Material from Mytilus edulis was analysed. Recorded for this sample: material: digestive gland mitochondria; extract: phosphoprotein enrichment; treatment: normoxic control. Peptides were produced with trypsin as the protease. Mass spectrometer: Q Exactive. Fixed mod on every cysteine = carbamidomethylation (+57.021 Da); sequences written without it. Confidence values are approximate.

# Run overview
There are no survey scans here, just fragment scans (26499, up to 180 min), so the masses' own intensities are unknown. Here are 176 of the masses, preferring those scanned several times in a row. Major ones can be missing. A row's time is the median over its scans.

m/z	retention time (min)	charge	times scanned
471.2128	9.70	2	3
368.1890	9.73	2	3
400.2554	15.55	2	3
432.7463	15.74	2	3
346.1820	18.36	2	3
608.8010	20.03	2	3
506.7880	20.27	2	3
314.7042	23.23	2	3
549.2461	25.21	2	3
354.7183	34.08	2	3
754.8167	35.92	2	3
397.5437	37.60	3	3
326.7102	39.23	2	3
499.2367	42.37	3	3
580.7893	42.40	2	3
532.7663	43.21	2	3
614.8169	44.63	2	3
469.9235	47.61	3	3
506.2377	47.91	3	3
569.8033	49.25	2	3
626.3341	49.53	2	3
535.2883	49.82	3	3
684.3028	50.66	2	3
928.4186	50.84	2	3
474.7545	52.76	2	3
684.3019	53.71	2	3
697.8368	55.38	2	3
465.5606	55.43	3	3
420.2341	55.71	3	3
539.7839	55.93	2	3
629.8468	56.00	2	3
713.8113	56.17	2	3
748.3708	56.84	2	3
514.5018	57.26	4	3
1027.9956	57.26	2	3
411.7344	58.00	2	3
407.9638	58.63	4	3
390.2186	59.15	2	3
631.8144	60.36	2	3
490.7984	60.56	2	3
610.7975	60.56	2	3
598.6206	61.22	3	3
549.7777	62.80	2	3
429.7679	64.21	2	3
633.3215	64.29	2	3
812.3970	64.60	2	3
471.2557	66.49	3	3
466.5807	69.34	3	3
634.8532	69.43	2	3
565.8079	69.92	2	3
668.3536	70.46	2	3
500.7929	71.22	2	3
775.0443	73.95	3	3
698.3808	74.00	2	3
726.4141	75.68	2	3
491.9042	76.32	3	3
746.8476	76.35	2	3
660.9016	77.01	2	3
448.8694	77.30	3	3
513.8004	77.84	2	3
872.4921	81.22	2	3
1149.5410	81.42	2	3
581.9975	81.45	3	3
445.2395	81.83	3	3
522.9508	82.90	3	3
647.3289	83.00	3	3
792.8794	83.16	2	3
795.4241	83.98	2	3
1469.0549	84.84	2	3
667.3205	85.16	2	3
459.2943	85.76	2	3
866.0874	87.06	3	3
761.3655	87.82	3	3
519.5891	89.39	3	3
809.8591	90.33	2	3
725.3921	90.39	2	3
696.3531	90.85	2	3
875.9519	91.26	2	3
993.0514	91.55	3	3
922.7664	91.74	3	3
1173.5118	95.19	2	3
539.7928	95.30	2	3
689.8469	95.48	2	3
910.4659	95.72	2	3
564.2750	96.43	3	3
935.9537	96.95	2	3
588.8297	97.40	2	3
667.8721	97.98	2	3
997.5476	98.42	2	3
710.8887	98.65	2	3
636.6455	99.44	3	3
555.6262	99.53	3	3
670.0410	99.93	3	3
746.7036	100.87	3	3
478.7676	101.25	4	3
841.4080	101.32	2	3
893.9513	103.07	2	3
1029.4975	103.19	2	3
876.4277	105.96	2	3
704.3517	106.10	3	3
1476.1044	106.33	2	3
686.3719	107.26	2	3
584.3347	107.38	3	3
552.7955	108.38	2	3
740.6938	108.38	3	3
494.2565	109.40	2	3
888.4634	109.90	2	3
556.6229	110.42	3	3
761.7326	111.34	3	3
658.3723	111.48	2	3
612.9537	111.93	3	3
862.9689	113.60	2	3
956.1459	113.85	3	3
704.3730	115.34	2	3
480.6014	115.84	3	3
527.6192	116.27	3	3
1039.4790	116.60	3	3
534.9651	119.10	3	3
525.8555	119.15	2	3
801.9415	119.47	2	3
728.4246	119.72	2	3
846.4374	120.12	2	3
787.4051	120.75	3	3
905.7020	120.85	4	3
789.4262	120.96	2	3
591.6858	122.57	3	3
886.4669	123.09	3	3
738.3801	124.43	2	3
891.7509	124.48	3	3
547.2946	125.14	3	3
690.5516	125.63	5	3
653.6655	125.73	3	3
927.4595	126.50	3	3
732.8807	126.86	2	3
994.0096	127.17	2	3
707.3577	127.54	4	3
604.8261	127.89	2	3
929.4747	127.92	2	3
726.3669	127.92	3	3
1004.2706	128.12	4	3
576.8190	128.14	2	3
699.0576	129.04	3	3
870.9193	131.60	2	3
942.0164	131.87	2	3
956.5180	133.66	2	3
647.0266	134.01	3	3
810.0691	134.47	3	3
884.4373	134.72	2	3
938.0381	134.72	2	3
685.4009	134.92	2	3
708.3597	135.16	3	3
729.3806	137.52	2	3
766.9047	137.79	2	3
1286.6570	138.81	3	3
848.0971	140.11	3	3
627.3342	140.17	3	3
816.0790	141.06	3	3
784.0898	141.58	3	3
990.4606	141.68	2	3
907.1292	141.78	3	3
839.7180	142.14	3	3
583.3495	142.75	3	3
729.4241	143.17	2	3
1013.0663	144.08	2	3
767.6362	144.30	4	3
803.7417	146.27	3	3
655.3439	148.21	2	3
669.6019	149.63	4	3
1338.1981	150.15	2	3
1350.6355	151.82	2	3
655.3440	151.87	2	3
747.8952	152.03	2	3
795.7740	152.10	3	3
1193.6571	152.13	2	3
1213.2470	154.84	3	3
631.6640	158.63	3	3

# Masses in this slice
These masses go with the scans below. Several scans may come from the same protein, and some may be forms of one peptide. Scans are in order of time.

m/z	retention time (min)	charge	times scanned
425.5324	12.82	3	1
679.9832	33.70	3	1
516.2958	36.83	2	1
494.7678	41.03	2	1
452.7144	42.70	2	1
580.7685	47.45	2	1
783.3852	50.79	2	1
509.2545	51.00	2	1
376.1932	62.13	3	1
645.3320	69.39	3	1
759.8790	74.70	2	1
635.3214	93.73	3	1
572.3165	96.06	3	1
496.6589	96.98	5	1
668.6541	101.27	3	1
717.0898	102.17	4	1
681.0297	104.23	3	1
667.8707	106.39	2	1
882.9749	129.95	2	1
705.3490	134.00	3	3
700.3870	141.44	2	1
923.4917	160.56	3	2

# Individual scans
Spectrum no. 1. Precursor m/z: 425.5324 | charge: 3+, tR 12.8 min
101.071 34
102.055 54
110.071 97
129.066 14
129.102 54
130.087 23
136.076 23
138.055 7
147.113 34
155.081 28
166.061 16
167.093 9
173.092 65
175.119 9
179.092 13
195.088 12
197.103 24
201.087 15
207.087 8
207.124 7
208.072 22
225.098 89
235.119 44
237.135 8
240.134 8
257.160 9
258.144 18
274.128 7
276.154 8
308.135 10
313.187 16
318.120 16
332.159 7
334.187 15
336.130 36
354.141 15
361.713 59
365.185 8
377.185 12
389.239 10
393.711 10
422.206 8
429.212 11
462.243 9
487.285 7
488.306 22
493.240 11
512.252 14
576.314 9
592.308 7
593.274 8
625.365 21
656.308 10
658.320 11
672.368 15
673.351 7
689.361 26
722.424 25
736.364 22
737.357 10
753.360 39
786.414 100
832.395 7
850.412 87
ID: AESHPPYAM[+15.9949]QK
ID confidence: 99%
Not ruled out: nothing close
Source protein: GHITM (MEDL_16602, A0A8S3R597)
Assigned peaks: y1 = 147.113 | y3 = 422.206 | y4 = 493.240 | y5 = 656.308 | y6 = 753.360 | y6++ = 377.185 | y7 = 850.412 | b2 = 201.087 | y1-H2O = 129.102 | y1-NH3 = 130.087 | y2-H2O = 257.160 | y2-NH3 = 258.144 | y5-CH4SO = 592.308 | y6-CH4SO = 689.361 | y7-CH4SO = 786.414 | y10-H2O++ = 593.274 | a2 = 173.092 | int PYA = 332.159 | int ESH-H2O = 336.130 | int ESH = 354.141 | int PPYA = 429.212 | immonium Q = 101.071 | immonium E = 102.055 | immonium H = 110.071 | immonium Y = 136.076

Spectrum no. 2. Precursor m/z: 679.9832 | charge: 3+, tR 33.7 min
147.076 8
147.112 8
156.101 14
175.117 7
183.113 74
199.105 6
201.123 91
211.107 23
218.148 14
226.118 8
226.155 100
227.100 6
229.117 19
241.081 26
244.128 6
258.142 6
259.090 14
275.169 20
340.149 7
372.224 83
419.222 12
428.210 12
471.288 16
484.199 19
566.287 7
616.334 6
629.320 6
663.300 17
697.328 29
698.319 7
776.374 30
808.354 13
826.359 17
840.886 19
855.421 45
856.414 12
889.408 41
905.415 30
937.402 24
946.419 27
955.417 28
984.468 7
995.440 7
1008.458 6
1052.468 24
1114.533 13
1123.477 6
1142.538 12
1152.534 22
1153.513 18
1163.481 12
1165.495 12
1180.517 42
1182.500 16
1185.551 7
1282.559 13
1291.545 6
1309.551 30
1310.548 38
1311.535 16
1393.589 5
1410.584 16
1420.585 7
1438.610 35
ID: EVEEGGERPAEPEEQPKQ
ID confidence: 99%
Not ruled out: nothing close
Source protein: NADH dehydrogenase [ubiquinone] iron-sulfur protein 3, mitochondrial (MEDL_313, A0A8S3PMQ7)
Assigned peaks: y1 = 147.076 | y2 = 275.169 | y3 = 372.224 | y5 = 629.320 | y7 = 855.421 | y7++ = 428.210 | y8 = 984.468 | y10 = 1152.534 | y14++ = 776.374 | y15++ = 840.886 | y16++ = 905.415 | b2 = 229.117 | b17++ = 946.419 | y2-NH3 = 258.142 | b2-H2O = 211.107 | b3-H2O = 340.149 | b11-H2O = 1165.495 | a2 = 201.123 | int PEEQ = 484.199

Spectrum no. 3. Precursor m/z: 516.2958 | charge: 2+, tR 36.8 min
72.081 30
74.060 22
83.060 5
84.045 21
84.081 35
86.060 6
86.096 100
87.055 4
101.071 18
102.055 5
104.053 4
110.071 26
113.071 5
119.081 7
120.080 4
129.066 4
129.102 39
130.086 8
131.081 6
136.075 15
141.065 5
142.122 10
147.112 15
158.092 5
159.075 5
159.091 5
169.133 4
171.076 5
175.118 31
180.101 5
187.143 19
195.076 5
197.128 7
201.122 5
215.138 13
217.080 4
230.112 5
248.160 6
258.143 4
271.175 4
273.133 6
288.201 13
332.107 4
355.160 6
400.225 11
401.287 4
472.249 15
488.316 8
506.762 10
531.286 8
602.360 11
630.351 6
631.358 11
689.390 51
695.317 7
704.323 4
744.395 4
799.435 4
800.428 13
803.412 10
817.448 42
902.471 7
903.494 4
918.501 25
ID: ITQSNSILR
ID confidence: 99%
Not ruled out: nothing close
Source protein: glutathione transferase (MEDL_24430, A0A8S3RPS8)
Assigned peaks: y1 = 175.118 | y2 = 288.201 | y3 = 401.287 | y4 = 488.316 | y5 = 602.360 | y6 = 689.390 | y7 = 817.448 | y8 = 918.501 | b2 = 215.138 | y1-NH3 = 158.092 | y2-NH3 = 271.175 | y7-H2O = 799.435 | y7-NH3 = 800.428 | y7-H2O++ = 400.225 | b2-H2O = 197.128 | a2 = 187.143 | int SI = 201.122 | int TQ = 230.112 | immonium T = 74.060 | immonium Q-NH3 = 84.045 | immonium L/I = 86.096 | immonium N = 87.055 | immonium Q = 101.071

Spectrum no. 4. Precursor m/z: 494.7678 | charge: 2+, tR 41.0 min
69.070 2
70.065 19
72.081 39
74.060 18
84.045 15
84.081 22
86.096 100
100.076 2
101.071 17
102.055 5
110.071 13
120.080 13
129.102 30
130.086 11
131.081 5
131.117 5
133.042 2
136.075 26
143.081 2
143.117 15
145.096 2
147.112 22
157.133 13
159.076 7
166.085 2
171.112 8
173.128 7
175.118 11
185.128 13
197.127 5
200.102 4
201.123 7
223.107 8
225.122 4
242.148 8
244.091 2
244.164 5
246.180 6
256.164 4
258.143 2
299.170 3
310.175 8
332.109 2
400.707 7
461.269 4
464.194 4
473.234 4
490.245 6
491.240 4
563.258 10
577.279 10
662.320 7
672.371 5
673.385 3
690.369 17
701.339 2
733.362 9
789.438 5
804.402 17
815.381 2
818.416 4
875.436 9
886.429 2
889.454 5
ID: VAQLSDEVK
ID confidence: 99%
Not ruled out: nothing close
Source protein: NAP1L1 (MEDL_5331, A0A8S3Q040)
Assigned peaks: y1 = 147.112 | y2 = 246.180 | y4 = 490.245 | y5 = 577.279 | y6 = 690.369 | y7 = 818.416 | y8 = 889.454 | b2 = 171.112 | b3 = 299.170 | y1-H2O = 129.102 | y1-NH3 = 130.086 | y7-H2O++ = 400.707 | a2 = 143.117 | int SDE = 332.109 | immonium V = 72.081 | immonium E-H2O = 84.045 | immonium K-NH3 = 84.081 | immonium L/I = 86.096 | immonium Q = 101.071 | immonium E = 102.055

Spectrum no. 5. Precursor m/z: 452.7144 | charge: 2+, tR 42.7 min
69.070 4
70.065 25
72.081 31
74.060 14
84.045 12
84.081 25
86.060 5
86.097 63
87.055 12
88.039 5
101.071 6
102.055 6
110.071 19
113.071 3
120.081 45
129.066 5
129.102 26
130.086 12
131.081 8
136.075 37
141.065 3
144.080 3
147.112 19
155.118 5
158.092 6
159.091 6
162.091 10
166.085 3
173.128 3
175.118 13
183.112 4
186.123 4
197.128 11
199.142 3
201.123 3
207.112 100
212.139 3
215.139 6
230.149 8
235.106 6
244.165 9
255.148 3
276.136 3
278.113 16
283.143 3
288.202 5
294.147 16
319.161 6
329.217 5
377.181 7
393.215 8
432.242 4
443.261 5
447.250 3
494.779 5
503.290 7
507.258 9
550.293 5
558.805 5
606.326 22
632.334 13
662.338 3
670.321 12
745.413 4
ID: SFYNVM[+15.9949]K
ID confidence: 99%
Not ruled out: nothing close
Source protein: AMPH (MEDL_17398, A0A8S3R7Y7)
Assigned peaks: y1 = 147.112 | y2 = 294.147 | y3 = 393.215 | y4 = 507.258 | y5 = 670.321 | b2 = 235.106 | y1-H2O = 129.102 | y1-NH3 = 130.086 | y2-CH4SO = 230.149 | y2-H2O = 276.136 | y3-CH4SO = 329.217 | y4-CH4SO = 443.261 | y5-CH4SO = 606.326 | a2 = 207.112 | int YNV = 377.181 | immonium V = 72.081 | immonium K-NH3 = 84.081 | immonium N = 87.055 | immonium F = 120.081 | immonium Y = 136.075

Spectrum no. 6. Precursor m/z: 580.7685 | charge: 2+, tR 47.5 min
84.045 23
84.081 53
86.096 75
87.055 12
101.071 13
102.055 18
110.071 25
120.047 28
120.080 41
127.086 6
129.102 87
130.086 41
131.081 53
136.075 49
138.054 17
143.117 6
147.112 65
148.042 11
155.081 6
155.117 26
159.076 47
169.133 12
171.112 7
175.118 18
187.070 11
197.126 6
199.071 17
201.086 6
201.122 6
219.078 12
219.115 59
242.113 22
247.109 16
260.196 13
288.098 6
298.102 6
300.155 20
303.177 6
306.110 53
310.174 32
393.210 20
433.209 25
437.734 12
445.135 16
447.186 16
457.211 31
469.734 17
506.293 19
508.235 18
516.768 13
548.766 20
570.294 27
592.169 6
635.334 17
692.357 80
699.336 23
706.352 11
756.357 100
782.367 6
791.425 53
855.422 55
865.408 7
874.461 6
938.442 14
ID: SAM[+15.9949]VGELM[+15.9949]YK
ID confidence: 99%
Not ruled out: nothing close
Source protein: SLC25A12_13 (MEDL_17597, A0A8S3R2V2)
Assigned peaks: y1 = 147.112 | y2 = 310.174 | y3 = 457.211 | y4 = 570.294 | y5 = 699.336 | y6 = 756.357 | y7 = 855.422 | b2 = 159.076 | b3 = 306.110 | y1-H2O = 129.102 | y1-NH3 = 130.086 | y3-CH4SO = 393.210 | y4-CH4SO = 506.293 | y5-CH4SO = 635.334 | y6-CH4SO = 692.357 | y7-CH4SO = 791.425 | b3-CH4SO = 242.113 | b3-H2O = 288.098 | a2 = 131.081 | parent-CH4SO++ = 548.766 | int GE = 187.070 | int AM[+15.9949] = 219.078 | int M[+15.9949]V-CO = 219.115 | int M[+15.9949]V = 247.109 | int GEL = 300.155 | int GELM[+15.9949] = 447.186 | immonium E-H2O = 84.045 | immonium K-NH3 = 84.081 | immonium L/I = 86.096 | immonium E = 102.055 | immonium Y = 136.075

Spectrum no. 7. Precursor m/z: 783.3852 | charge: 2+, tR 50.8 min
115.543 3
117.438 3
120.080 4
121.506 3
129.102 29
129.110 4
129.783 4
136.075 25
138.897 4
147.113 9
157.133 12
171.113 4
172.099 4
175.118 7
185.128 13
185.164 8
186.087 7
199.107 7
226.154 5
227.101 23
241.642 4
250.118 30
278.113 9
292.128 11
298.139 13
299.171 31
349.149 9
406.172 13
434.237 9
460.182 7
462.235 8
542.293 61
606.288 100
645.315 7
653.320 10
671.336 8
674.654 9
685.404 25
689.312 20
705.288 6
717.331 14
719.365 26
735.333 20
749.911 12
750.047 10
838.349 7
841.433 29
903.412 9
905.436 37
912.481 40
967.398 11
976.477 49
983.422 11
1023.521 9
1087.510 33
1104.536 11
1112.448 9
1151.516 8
ID: IANYQAGIEPNM[+15.9949]TK
ID confidence: 99%
Not ruled out: nothing close
Source protein: SLC12A4_6 (MEDL_64406, A0A8S3VH39)
Assigned peaks: y1 = 147.113 | y5 = 606.288 | y6 = 735.333 | y8 = 905.436 | y9 = 976.477 | y10 = 1104.536 | b2 = 185.128 | b3 = 299.171 | b4 = 462.235 | y1-H2O = 129.102 | y5-CH4SO = 542.293 | y6-CH4SO = 671.336 | y6-H2O = 717.331 | y9-CH4SO = 912.481 | y10-NH3 = 1087.510 | a2 = 157.133 | a4 = 434.237 | int ANY = 349.149 | int NYQ = 406.172 | int PNM[+15.9949]T = 460.182 | immonium Y = 136.075

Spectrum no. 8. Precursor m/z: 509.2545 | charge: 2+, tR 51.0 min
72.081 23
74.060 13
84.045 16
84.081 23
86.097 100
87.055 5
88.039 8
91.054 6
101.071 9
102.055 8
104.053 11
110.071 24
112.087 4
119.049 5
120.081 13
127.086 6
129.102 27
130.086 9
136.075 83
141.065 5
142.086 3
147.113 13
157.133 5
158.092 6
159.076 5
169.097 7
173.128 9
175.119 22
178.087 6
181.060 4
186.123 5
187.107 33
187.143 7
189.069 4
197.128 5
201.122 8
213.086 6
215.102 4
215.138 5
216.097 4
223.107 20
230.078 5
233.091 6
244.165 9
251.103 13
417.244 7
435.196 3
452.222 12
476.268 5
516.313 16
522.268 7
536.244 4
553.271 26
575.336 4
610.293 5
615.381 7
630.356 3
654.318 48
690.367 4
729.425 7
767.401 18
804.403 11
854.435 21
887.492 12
ID: YSITTGGYR
ID confidence: 99%
Not ruled out: nothing close
Source protein: EGF-like domain-containing protein (MEDL_34509, A0A8S3SRW5)
Assigned peaks: y1 = 175.119 | y4 = 452.222 | y5 = 553.271 | y6 = 654.318 | y7 = 767.401 | y8 = 854.435 | b2 = 251.103 | y1-NH3 = 158.092 | y4-NH3 = 435.196 | y5-NH3 = 536.244 | b2-H2O = 233.091 | a2 = 223.107 | int TG-H2O = 141.065 | int TG = 159.076 | int SI-CO = 173.128 | int IT-CO = 187.143 | int IT-H2O = 197.128 | int SI = 201.122 | int IT = 215.138 | int TGG = 216.097 | immonium T = 74.060 | immonium L/I = 86.097 | immonium R-NH3 = 112.087 | immonium Y = 136.075

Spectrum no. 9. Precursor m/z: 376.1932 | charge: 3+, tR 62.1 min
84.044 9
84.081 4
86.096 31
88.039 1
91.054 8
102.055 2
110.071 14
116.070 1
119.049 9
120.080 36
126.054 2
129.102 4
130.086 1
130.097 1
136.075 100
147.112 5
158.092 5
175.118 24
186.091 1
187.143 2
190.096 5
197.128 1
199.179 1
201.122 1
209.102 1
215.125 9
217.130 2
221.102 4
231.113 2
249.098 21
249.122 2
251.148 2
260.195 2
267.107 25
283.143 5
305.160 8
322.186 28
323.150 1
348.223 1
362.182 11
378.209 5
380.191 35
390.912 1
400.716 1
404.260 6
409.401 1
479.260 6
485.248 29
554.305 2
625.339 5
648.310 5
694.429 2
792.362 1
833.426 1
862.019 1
ID: EHIVYYFR
ID confidence: 99%
Not ruled out: nothing close
Source protein: HCRTR2 (MEDL_42975, A0A8S3T978)
Assigned peaks: y1 = 175.118 | y2 = 322.186 | y3 = 485.248 | y4 = 648.310 | b2 = 267.107 | b3 = 380.191 | b4 = 479.260 | y1-NH3 = 158.092 | y2-NH3 = 305.160 | b2-H2O = 249.098 | b3-H2O = 362.182 | a1 = 102.055 | int HI = 251.148 | immonium E-H2O = 84.044 | immonium L/I = 86.096 | immonium H = 110.071 | immonium F = 120.080 | immonium Y = 136.075

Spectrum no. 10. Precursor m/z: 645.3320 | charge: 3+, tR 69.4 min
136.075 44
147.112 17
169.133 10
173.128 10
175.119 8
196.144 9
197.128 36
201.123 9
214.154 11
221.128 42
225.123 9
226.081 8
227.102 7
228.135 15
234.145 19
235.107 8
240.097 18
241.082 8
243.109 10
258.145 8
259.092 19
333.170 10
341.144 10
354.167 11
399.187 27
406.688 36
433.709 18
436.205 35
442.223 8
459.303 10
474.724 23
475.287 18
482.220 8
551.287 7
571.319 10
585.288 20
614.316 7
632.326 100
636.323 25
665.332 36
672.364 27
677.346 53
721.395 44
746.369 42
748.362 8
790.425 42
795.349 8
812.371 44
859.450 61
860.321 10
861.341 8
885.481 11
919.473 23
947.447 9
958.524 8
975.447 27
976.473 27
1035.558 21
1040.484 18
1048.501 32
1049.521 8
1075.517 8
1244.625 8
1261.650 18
ID: no confident match
A peptide near this m/z would explain some peaks: VGHGSLNM[+15.9949]YVLNPVSDSK, charge 3, m/z 644.99; its peaks: y1 = 147.112 | y2 = 234.145 | y4 = 436.205 | y6 = 632.326 | b7 = 665.332 | y7 = 746.369 | b8 = 812.371 | y8 = 859.450 | y9 = 958.524

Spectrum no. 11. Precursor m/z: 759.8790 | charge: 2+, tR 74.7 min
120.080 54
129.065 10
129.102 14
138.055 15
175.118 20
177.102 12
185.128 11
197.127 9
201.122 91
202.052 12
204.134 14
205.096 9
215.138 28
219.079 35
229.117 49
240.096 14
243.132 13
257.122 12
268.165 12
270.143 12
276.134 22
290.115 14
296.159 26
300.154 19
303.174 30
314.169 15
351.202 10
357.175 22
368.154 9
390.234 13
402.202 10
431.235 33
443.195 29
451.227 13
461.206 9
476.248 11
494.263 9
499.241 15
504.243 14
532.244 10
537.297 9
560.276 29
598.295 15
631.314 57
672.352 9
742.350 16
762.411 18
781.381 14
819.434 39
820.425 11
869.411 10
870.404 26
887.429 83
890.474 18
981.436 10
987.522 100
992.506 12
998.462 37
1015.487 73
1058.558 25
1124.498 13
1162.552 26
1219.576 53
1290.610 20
ID: EIAM[+15.9949]APAGPGAFSVGK
ID confidence: 90%
Not ruled out: nothing close
Source protein: GHITM (MEDL_16602, A0A8S3R597)
Assigned peaks: y2 = 204.134 | y4 = 390.234 | y5 = 537.297 | y8 = 762.411 | y9 = 819.434 | y10 = 890.474 | y11 = 987.522 | y11++ = 494.263 | y12 = 1058.558 | b2 = 243.132 | b3 = 314.169 | b4 = 461.206 | b5 = 532.244 | y1-H2O = 129.102 | b3-H2O = 296.159 | b4-H2O = 443.195 | a2 = 215.138 | int GAF = 276.134 | int AM[+15.9949]A = 290.115 | int PAGPGA = 451.227 | immonium F = 120.080
Probable co-eluting peptide: DLAGFQQQAEQGAR, charge 2, m/z 759.86; its peaks: y1 = 175.118 | b2 = 229.117 | b3 = 300.154 | y3 = 303.174 | b4 = 357.175 | y4 = 431.235 | b5 = 504.243 | y5 = 560.276 | y6 = 631.314 | y8 = 887.429 | y9 = 1015.487 | y10 = 1162.552 | y11 = 1219.576 | y12 = 1290.610

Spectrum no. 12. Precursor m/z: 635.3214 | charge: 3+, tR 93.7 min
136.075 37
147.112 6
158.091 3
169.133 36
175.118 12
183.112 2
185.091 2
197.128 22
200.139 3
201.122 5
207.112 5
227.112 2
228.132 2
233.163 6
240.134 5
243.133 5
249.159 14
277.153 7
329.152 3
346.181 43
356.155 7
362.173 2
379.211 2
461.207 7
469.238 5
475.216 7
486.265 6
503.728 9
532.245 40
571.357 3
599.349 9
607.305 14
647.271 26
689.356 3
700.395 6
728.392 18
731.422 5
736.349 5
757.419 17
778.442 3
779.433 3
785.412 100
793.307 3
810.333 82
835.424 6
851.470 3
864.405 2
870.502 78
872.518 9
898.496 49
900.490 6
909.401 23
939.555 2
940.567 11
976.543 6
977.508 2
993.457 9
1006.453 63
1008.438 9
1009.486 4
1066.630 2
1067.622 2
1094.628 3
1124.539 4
ID: SRELLEGIPVYDADGNR
ID confidence: 99%
Not ruled out: nothing close
Source protein: Sidoreflexin (MEDL_59934, A0A8S3UQR7)
Assigned peaks: y1 = 175.118 | y3 = 346.181 | y4 = 461.207 | y5 = 532.245 | y6 = 647.271 | y7 = 810.333 | y8 = 909.401 | y9 = 1006.453 | y9++ = 503.728 | b4 = 486.265 | b5 = 599.349 | b6 = 728.392 | b7 = 785.412 | b8 = 898.496 | y1-NH3 = 158.091 | y3-NH3 = 329.152 | y7-NH3 = 793.307 | b2-NH3 = 227.112 | b3-NH3 = 356.155 | b4-NH3 = 469.238 | a5 = 571.357 | a6 = 700.395 | a7 = 757.419 | a8 = 870.502 | int PV-CO = 169.133 | int PV = 197.128 | int EL = 243.133 | int PVYD = 475.216 | immonium Y = 136.075

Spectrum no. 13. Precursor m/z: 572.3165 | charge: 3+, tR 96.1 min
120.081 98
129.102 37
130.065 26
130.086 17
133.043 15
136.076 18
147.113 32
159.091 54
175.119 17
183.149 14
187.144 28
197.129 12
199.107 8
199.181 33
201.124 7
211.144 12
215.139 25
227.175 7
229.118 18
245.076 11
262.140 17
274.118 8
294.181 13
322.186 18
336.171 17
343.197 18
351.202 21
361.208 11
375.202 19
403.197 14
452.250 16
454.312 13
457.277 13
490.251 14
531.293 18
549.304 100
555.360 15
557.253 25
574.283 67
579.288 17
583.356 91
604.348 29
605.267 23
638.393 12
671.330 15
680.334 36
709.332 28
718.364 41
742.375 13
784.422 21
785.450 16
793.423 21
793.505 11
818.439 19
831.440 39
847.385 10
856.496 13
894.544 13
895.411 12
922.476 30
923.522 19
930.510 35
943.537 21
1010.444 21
ID: RVVVEPLELTQEFR
ID confidence: 90%
Not ruled out: nothing close
Source protein: NADH dehydrogenase [ubiquinone] iron-sulfur protein 3, mitochondrial (MEDL_313, A0A8S3PMQ7)
Assigned peaks: y1 = 175.119 | y2 = 322.186 | y4 = 579.288 | y5 = 680.334 | y6 = 793.423 | y7 = 922.476 | b4 = 454.312 | b5 = 583.356 | b7 = 793.505 | b2-NH3++ = 120.081 | a5 = 555.360 | int LTQ = 343.197
Probable co-eluting peptide: TKTENPLVLIDEVDK, charge 3, m/z 571.98; its peaks: y1 = 147.113 | y2 = 262.140 | y3 = 361.208 | y4 = 490.251 | b5 = 574.283 | y6 = 718.364 | b7 = 784.422 | y7 = 831.440 | y8 = 930.510

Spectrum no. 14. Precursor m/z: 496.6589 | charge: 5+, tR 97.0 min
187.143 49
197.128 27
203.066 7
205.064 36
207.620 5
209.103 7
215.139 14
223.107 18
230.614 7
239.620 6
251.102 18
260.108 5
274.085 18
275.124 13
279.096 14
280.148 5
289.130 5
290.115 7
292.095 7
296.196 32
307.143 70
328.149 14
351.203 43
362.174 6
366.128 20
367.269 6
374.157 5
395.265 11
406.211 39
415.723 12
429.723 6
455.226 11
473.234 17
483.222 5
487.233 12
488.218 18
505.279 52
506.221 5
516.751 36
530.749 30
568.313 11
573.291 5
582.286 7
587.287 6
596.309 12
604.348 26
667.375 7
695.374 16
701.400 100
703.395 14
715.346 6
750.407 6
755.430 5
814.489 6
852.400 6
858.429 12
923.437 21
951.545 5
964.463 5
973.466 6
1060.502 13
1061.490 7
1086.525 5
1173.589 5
ID: TIM[+15.9949]GSVSDYLVHHAHIPVVVCK via the M+1 peak
ID confidence: 99%
Not ruled out: nothing close
Source protein: UspA domain-containing protein (MEDL_42557, A0A8S3TL51)
Assigned peaks: y2 = 307.143 | y3 = 406.211 | y4 = 505.279 | y5 = 604.348 | y6 = 701.400 | y6++ = 351.203 | y7 = 814.489 | y8 = 951.545 | b2 = 215.139 | b3 = 362.174 | y2-H2O = 289.130 | y2-NH3 = 290.115 | b2-H2O = 197.128 | b5-H2O = 488.218 | b6-H2O = 587.287 | a2 = 187.143 | int SD = 203.066 | int M[+15.9949]G = 205.064 | int HA = 209.103 | int DY-CO = 251.102 | int VC = 260.108 | int M[+15.9949]GS-H2O = 274.085 | int HH = 275.124 | int DY = 279.096 | int M[+15.9949]GS = 292.095 | int PVV = 296.196 | int SDY = 366.128 | int PVVV = 395.265 | int HHAH = 483.222

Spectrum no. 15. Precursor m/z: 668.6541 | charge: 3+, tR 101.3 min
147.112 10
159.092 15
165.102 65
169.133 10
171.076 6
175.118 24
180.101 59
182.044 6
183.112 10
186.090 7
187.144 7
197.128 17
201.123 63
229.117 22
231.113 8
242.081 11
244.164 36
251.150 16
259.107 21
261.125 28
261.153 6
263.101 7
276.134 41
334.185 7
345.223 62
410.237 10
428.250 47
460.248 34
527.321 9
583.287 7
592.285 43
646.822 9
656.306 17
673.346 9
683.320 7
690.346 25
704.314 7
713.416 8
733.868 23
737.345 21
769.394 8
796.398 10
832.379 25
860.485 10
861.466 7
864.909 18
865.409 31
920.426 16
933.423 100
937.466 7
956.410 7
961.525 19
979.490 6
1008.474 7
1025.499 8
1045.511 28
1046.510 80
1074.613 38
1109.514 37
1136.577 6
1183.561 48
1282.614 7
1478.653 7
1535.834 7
ID: FQFDSPVHLTQEDDGLR
ID confidence: 99%
Not ruled out: nothing close
Source protein: Vacuolar protein sorting-associated protein 16 homolog (MEDL_47456, A0A8S3TYA3)
Assigned peaks: y1 = 175.118 | y3 = 345.223 | y4 = 460.248 | y6 = 704.314 | y7 = 832.379 | y8 = 933.423 | y9 = 1046.510 | y10 = 1183.561 | y10++ = 592.285 | y11 = 1282.614 | y12++ = 690.346 | y13++ = 733.868 | y15++ = 864.909 | b2 = 276.134 | y10-H2O++ = 583.287 | y16-NH3++ = 920.426 | b2-NH3 = 259.107 | int PV-CO = 169.133 | int PV = 197.128 | int HL = 251.150 | int FD = 263.101 | int PVH = 334.185 | y15++ M+1 = 865.409

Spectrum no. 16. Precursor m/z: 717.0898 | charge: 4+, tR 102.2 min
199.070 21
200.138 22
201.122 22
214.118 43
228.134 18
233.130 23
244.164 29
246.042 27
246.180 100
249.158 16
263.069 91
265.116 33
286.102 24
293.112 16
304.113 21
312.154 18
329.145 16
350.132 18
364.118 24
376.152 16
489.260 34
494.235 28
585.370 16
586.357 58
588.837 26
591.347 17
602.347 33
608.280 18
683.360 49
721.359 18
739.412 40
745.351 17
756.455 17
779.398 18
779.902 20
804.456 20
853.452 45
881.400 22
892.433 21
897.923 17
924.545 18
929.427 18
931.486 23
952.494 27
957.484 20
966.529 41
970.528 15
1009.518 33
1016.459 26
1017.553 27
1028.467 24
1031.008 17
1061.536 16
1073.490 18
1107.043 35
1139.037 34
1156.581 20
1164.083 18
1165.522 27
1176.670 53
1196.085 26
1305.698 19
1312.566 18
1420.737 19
ID: NVDM[+15.9949]LSEM[+15.9949]IQDHDEPILNHLQDVK
ID confidence: 99%
Not ruled out: nothing close
Source protein: NAP1L1 (MEDL_5331, A0A8S3Q040)
Assigned peaks: y2 = 246.180 | y4 = 489.260 | y5 = 602.347 | y6 = 739.412 | y7 = 853.452 | y8 = 966.529 | y10 = 1176.670 | y10++ = 588.837 | y11 = 1305.698 | y12 = 1420.737 | y13++ = 779.398 | y16++ = 957.484 | y17++ = 1031.008 | y19++ = 1139.037 | b2 = 214.118 | b3 = 329.145 | y15-NH3++ = 892.433 | y19-CH4SO++ = 1107.043 | int SEM[+15.9949] = 364.118 | int DM[+15.9949]L = 376.152 | int IQDH = 494.235 | y13++ M+1 = 779.902

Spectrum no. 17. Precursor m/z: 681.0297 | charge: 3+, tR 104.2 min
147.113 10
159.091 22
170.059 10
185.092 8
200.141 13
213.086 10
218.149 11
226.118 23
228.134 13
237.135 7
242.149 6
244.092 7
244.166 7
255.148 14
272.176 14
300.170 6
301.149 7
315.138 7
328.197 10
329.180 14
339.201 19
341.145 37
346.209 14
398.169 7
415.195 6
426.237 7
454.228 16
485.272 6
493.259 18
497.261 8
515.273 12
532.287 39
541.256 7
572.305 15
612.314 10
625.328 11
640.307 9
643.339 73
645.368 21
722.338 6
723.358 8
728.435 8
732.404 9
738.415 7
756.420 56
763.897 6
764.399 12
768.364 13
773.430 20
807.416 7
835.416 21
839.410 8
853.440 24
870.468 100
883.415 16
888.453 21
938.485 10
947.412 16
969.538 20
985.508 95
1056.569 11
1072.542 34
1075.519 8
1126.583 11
ID: KGDTLGALNVSPDQLWQAK
ID confidence: 99%
Not ruled out: nothing close
Source protein: Sidoreflexin (MEDL_59934, A0A8S3UQR7)
Assigned peaks: y1 = 147.113 | y2 = 218.149 | y3 = 346.209 | y4 = 532.287 | y5 = 645.368 | y6 = 773.430 | y7 = 888.453 | y8 = 985.508 | y8++ = 493.259 | y9 = 1072.542 | y14++ = 763.897 | b3 = 301.149 | b6 = 572.305 | b7 = 643.339 | b8 = 756.420 | b9 = 870.468 | b10 = 969.538 | b10++ = 485.272 | b11 = 1056.569 | y2-H2O = 200.141 | y3-H2O = 328.197 | y3-NH3 = 329.180 | b7-H2O = 625.328 | b8-H2O = 738.415 | b9-NH3 = 853.440 | int SP = 185.092 | int PD = 213.086 | int LN = 228.134 | int QL = 242.149 | int DQ = 244.092 | int LW-CO = 272.176 | int LW = 300.170 | int PDQ = 341.145 | int PDQL = 454.228 | int PDQLW = 640.307 | int PDQLWQ = 768.364 | immonium W = 159.091

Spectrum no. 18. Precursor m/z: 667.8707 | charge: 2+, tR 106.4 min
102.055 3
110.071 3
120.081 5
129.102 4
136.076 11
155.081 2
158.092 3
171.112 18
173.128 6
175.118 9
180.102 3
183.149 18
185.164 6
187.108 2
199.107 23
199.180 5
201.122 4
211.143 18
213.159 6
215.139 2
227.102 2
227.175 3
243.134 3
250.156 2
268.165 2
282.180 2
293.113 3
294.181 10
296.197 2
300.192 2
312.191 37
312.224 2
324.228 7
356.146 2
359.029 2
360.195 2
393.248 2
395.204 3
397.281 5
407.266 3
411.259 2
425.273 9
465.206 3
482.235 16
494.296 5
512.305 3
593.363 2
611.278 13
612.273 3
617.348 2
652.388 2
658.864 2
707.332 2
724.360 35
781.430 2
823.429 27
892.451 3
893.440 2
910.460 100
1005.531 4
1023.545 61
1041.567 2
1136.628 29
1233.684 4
ID: TPLLSVLESGYR
ID confidence: 99%
Not ruled out: nothing close
Source protein: SLC25A12_13 (MEDL_17597, A0A8S3R2V2)
Assigned peaks: y1 = 175.118 | y3 = 395.204 | y4 = 482.235 | y5 = 611.278 | y6 = 724.360 | y7 = 823.429 | y8 = 910.460 | y9 = 1023.545 | y10 = 1136.628 | y11 = 1233.684 | y11++ = 617.348 | b2 = 199.107 | b3 = 312.191 | b4 = 425.273 | b5 = 512.305 | y1-NH3 = 158.092 | y4-NH3 = 465.206 | y6-NH3 = 707.332 | y8-H2O = 892.451 | y8-NH3 = 893.440 | y9-H2O = 1005.531 | b3-H2O = 294.181 | b4-H2O = 407.266 | b5-H2O = 494.296 | b6-H2O = 593.363 | a2 = 171.112 | a4 = 397.281 | parent-H2O++ = 658.864 | int LS-CO = 173.128 | int PL-CO = 183.149 | int VL-CO = 185.164 | int SV = 187.108 | int LL-CO = 199.180 | int LS = 201.122 | int PL = 211.143 | int VL = 213.159 | int LE-CO = 215.139 | int LL = 227.175 | int LE = 243.134 | int LSV-H2O = 282.180 | int LSV = 300.192 | int PLL = 324.228 | int PLLS = 411.259 | immonium E = 102.055 | immonium Y = 136.076

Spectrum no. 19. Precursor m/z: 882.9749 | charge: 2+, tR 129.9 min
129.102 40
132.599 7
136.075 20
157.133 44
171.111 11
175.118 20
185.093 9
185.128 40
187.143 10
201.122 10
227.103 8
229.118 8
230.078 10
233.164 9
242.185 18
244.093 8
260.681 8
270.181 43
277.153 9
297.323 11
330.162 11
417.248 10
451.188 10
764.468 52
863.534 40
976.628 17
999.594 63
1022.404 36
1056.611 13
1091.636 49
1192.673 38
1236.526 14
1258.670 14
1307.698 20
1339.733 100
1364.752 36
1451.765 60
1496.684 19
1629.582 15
ID: AIESGDTDLVYTVLLR
ID confidence: 99%
Not ruled out: nothing close
Source protein: Vacuolar protein sorting-associated protein 16 homolog (MEDL_47456, A0A8S3TYA3)
Assigned peaks: y1 = 175.118 | y6 = 764.468 | y7 = 863.534 | y8 = 976.628 | y9 = 1091.636 | y10 = 1192.673 | y11 = 1307.698 | y12 = 1364.752 | y13 = 1451.765 | b2 = 185.128 | a2 = 157.133 | int TV = 201.122 | int DL = 229.118 | int IES = 330.162 | immonium Y = 136.075

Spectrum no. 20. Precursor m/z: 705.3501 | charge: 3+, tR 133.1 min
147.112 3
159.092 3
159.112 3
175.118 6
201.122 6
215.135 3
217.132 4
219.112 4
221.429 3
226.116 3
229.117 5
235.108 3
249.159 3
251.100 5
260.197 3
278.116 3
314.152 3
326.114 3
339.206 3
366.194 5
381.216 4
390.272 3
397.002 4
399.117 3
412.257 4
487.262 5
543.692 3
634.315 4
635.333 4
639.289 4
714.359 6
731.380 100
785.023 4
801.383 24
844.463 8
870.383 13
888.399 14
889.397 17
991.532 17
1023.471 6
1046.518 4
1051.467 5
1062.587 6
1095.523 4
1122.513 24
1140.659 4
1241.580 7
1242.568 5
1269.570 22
ID: DRDSVLDSYAFIPFSAGPR via the M+1 peak
ID confidence: 99%
Not ruled out: nothing close
Source protein: CYP4B1 (MEDL_22113, A0A8S3RML0)
Assigned peaks: y1 = 175.118 | y5 = 487.262 | y7 = 731.380 | y7++ = 366.194 | y8 = 844.463 | y9 = 991.532 | y10 = 1062.587 | y13++ = 714.359 | b7 = 801.383 | b8 = 888.399 | b9 = 1051.467 | b10 = 1122.513 | b11 = 1269.570 | b8-H2O = 870.383 | a9 = 1023.471 | a11 = 1241.580 | int LD-CO = 201.122 | int AF = 219.112 | int AGP = 226.116 | int LD = 229.117 | int YA = 235.108 | int SY = 251.100 | b8 M+1 = 889.397

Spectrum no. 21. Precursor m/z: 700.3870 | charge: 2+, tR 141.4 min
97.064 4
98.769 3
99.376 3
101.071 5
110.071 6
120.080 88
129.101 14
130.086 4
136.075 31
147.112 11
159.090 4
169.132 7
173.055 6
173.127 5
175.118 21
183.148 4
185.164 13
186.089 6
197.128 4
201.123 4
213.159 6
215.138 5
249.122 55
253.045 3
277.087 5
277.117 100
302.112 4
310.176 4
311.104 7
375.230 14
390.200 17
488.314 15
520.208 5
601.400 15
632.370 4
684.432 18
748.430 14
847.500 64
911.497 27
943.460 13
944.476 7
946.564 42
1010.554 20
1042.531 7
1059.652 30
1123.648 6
ID: FEIVYM[+15.9949]LLSLR
ID confidence: 99%
Not ruled out: nothing close
Source protein: NADH dehydrogenase [ubiquinone] iron-sulfur protein 3, mitochondrial (MEDL_313, A0A8S3PMQ7)
Assigned peaks: y1 = 175.118 | y3 = 375.230 | y4 = 488.314 | y5 = 601.400 | y6 = 748.430 | y7 = 911.497 | y9 = 1123.648 | b2 = 277.117 | b3 = 390.200 | y6-CH4SO = 684.432 | y7-CH4SO = 847.500 | y8-CH4SO = 946.564 | y9-CH4SO = 1059.652 | a2 = 249.122 | int LS-CO = 173.127 | int IV-CO = 185.164 | int LS = 201.123 | int IV = 213.159 | int YM[+15.9949] = 311.104 | immonium F = 120.080 | immonium Y = 136.075

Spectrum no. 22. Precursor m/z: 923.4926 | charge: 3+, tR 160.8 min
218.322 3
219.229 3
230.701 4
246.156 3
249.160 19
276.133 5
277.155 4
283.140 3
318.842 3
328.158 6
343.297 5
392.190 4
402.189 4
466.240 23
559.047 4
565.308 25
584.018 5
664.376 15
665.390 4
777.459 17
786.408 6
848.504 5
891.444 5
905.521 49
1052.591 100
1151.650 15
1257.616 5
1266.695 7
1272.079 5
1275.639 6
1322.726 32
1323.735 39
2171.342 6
ID: unidentified

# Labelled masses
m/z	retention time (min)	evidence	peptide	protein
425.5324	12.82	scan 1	AESHPPYAM[+15.9949]QK	GHITM (A0A8S3R597)
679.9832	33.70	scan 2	EVEEGGERPAEPEEQPKQ	NADH dehydrogenase [ubiquinone] iron-sulfur protein 3, mitochondrial (A0A8S3PMQ7)
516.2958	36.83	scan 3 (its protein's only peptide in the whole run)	ITQSNSILR	glutathione transferase (A0A8S3RPS8) (rests on one peptide)
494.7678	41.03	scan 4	VAQLSDEVK	NAP1L1 (A0A8S3Q040)
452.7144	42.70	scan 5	SFYNVM[+15.9949]K	AMPH (A0A8S3R7Y7)
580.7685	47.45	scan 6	SAM[+15.9949]VGELM[+15.9949]YK	SLC25A12_13 (A0A8S3R2V2)
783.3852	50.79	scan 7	IANYQAGIEPNM[+15.9949]TK	SLC12A4_6 (A0A8S3VH39)
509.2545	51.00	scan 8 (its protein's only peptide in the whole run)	YSITTGGYR	EGF-like domain-containing protein (A0A8S3SRW5) (rests on one peptide)
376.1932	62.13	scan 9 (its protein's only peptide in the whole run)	EHIVYYFR	HCRTR2 (A0A8S3T978) (rests on one peptide)
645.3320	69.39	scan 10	unknown	-
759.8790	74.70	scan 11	EIAM[+15.9949]APAGPGAFSVGK	GHITM (A0A8S3R597)
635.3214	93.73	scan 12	SRELLEGIPVYDADGNR	Sidoreflexin (A0A8S3UQR7)
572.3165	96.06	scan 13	RVVVEPLELTQEFR	NADH dehydrogenase [ubiquinone] iron-sulfur protein 3, mitochondrial (A0A8S3PMQ7)
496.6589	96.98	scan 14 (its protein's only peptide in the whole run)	TIM[+15.9949]GSVSDYLVHHAHIPVVVCK via the M+1 peak	UspA domain-containing protein (A0A8S3TL51) (rests on one peptide)
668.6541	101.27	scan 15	FQFDSPVHLTQEDDGLR	Vacuolar protein sorting-associated protein 16 homolog (A0A8S3TYA3)
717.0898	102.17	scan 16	NVDM[+15.9949]LSEM[+15.9949]IQDHDEPILNHLQDVK	NAP1L1 (A0A8S3Q040)
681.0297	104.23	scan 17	KGDTLGALNVSPDQLWQAK	Sidoreflexin (A0A8S3UQR7)
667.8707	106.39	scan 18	TPLLSVLESGYR	SLC25A12_13 (A0A8S3R2V2)
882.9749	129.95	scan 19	AIESGDTDLVYTVLLR	Vacuolar protein sorting-associated protein 16 homolog (A0A8S3TYA3)
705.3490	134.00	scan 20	DRDSVLDSYAFIPFSAGPR via the M+1 peak	CYP4B1 (A0A8S3RML0)
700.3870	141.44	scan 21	FEIVYM[+15.9949]LLSLR	NADH dehydrogenase [ubiquinone] iron-sulfur protein 3, mitochondrial (A0A8S3PMQ7)
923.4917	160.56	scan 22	unknown	-

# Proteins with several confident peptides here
- Scans 1 and 11: 2 peptides of GHITM (MEDL_16602, A0A8S3R597). These scans cover residues 59-74 and 261-271 of its 304 residues.
- Scans 2, 13 and 21: 3 peptides of NADH dehydrogenase [ubiquinone] iron-sulfur protein 3, mitochondrial (MEDL_313, A0A8S3PMQ7). These scans cover residues 127-137, 219-232 and 248-265 of its 265 residues.
- Scans 4 and 16: 2 peptides of NAP1L1 (MEDL_5331, A0A8S3Q040). These scans cover residues 146-154 and 194-217 of its 406 residues.
- Scans 6 and 18: 2 peptides of SLC25A12_13 (MEDL_17597, A0A8S3R2V2). These scans cover residues 357-368 and 398-407 of its 701 residues.
- Scans 12 and 17: 2 peptides of Sidoreflexin (MEDL_59934, A0A8S3UQR7). These scans cover residues 41-59 and 185-201 of its 306 residues.
- Scans 15 and 19: 2 peptides of Vacuolar protein sorting-associated protein 16 homolog (MEDL_47456, A0A8S3TYA3). These scans cover residues 274-290 and 536-551 of its 615 residues.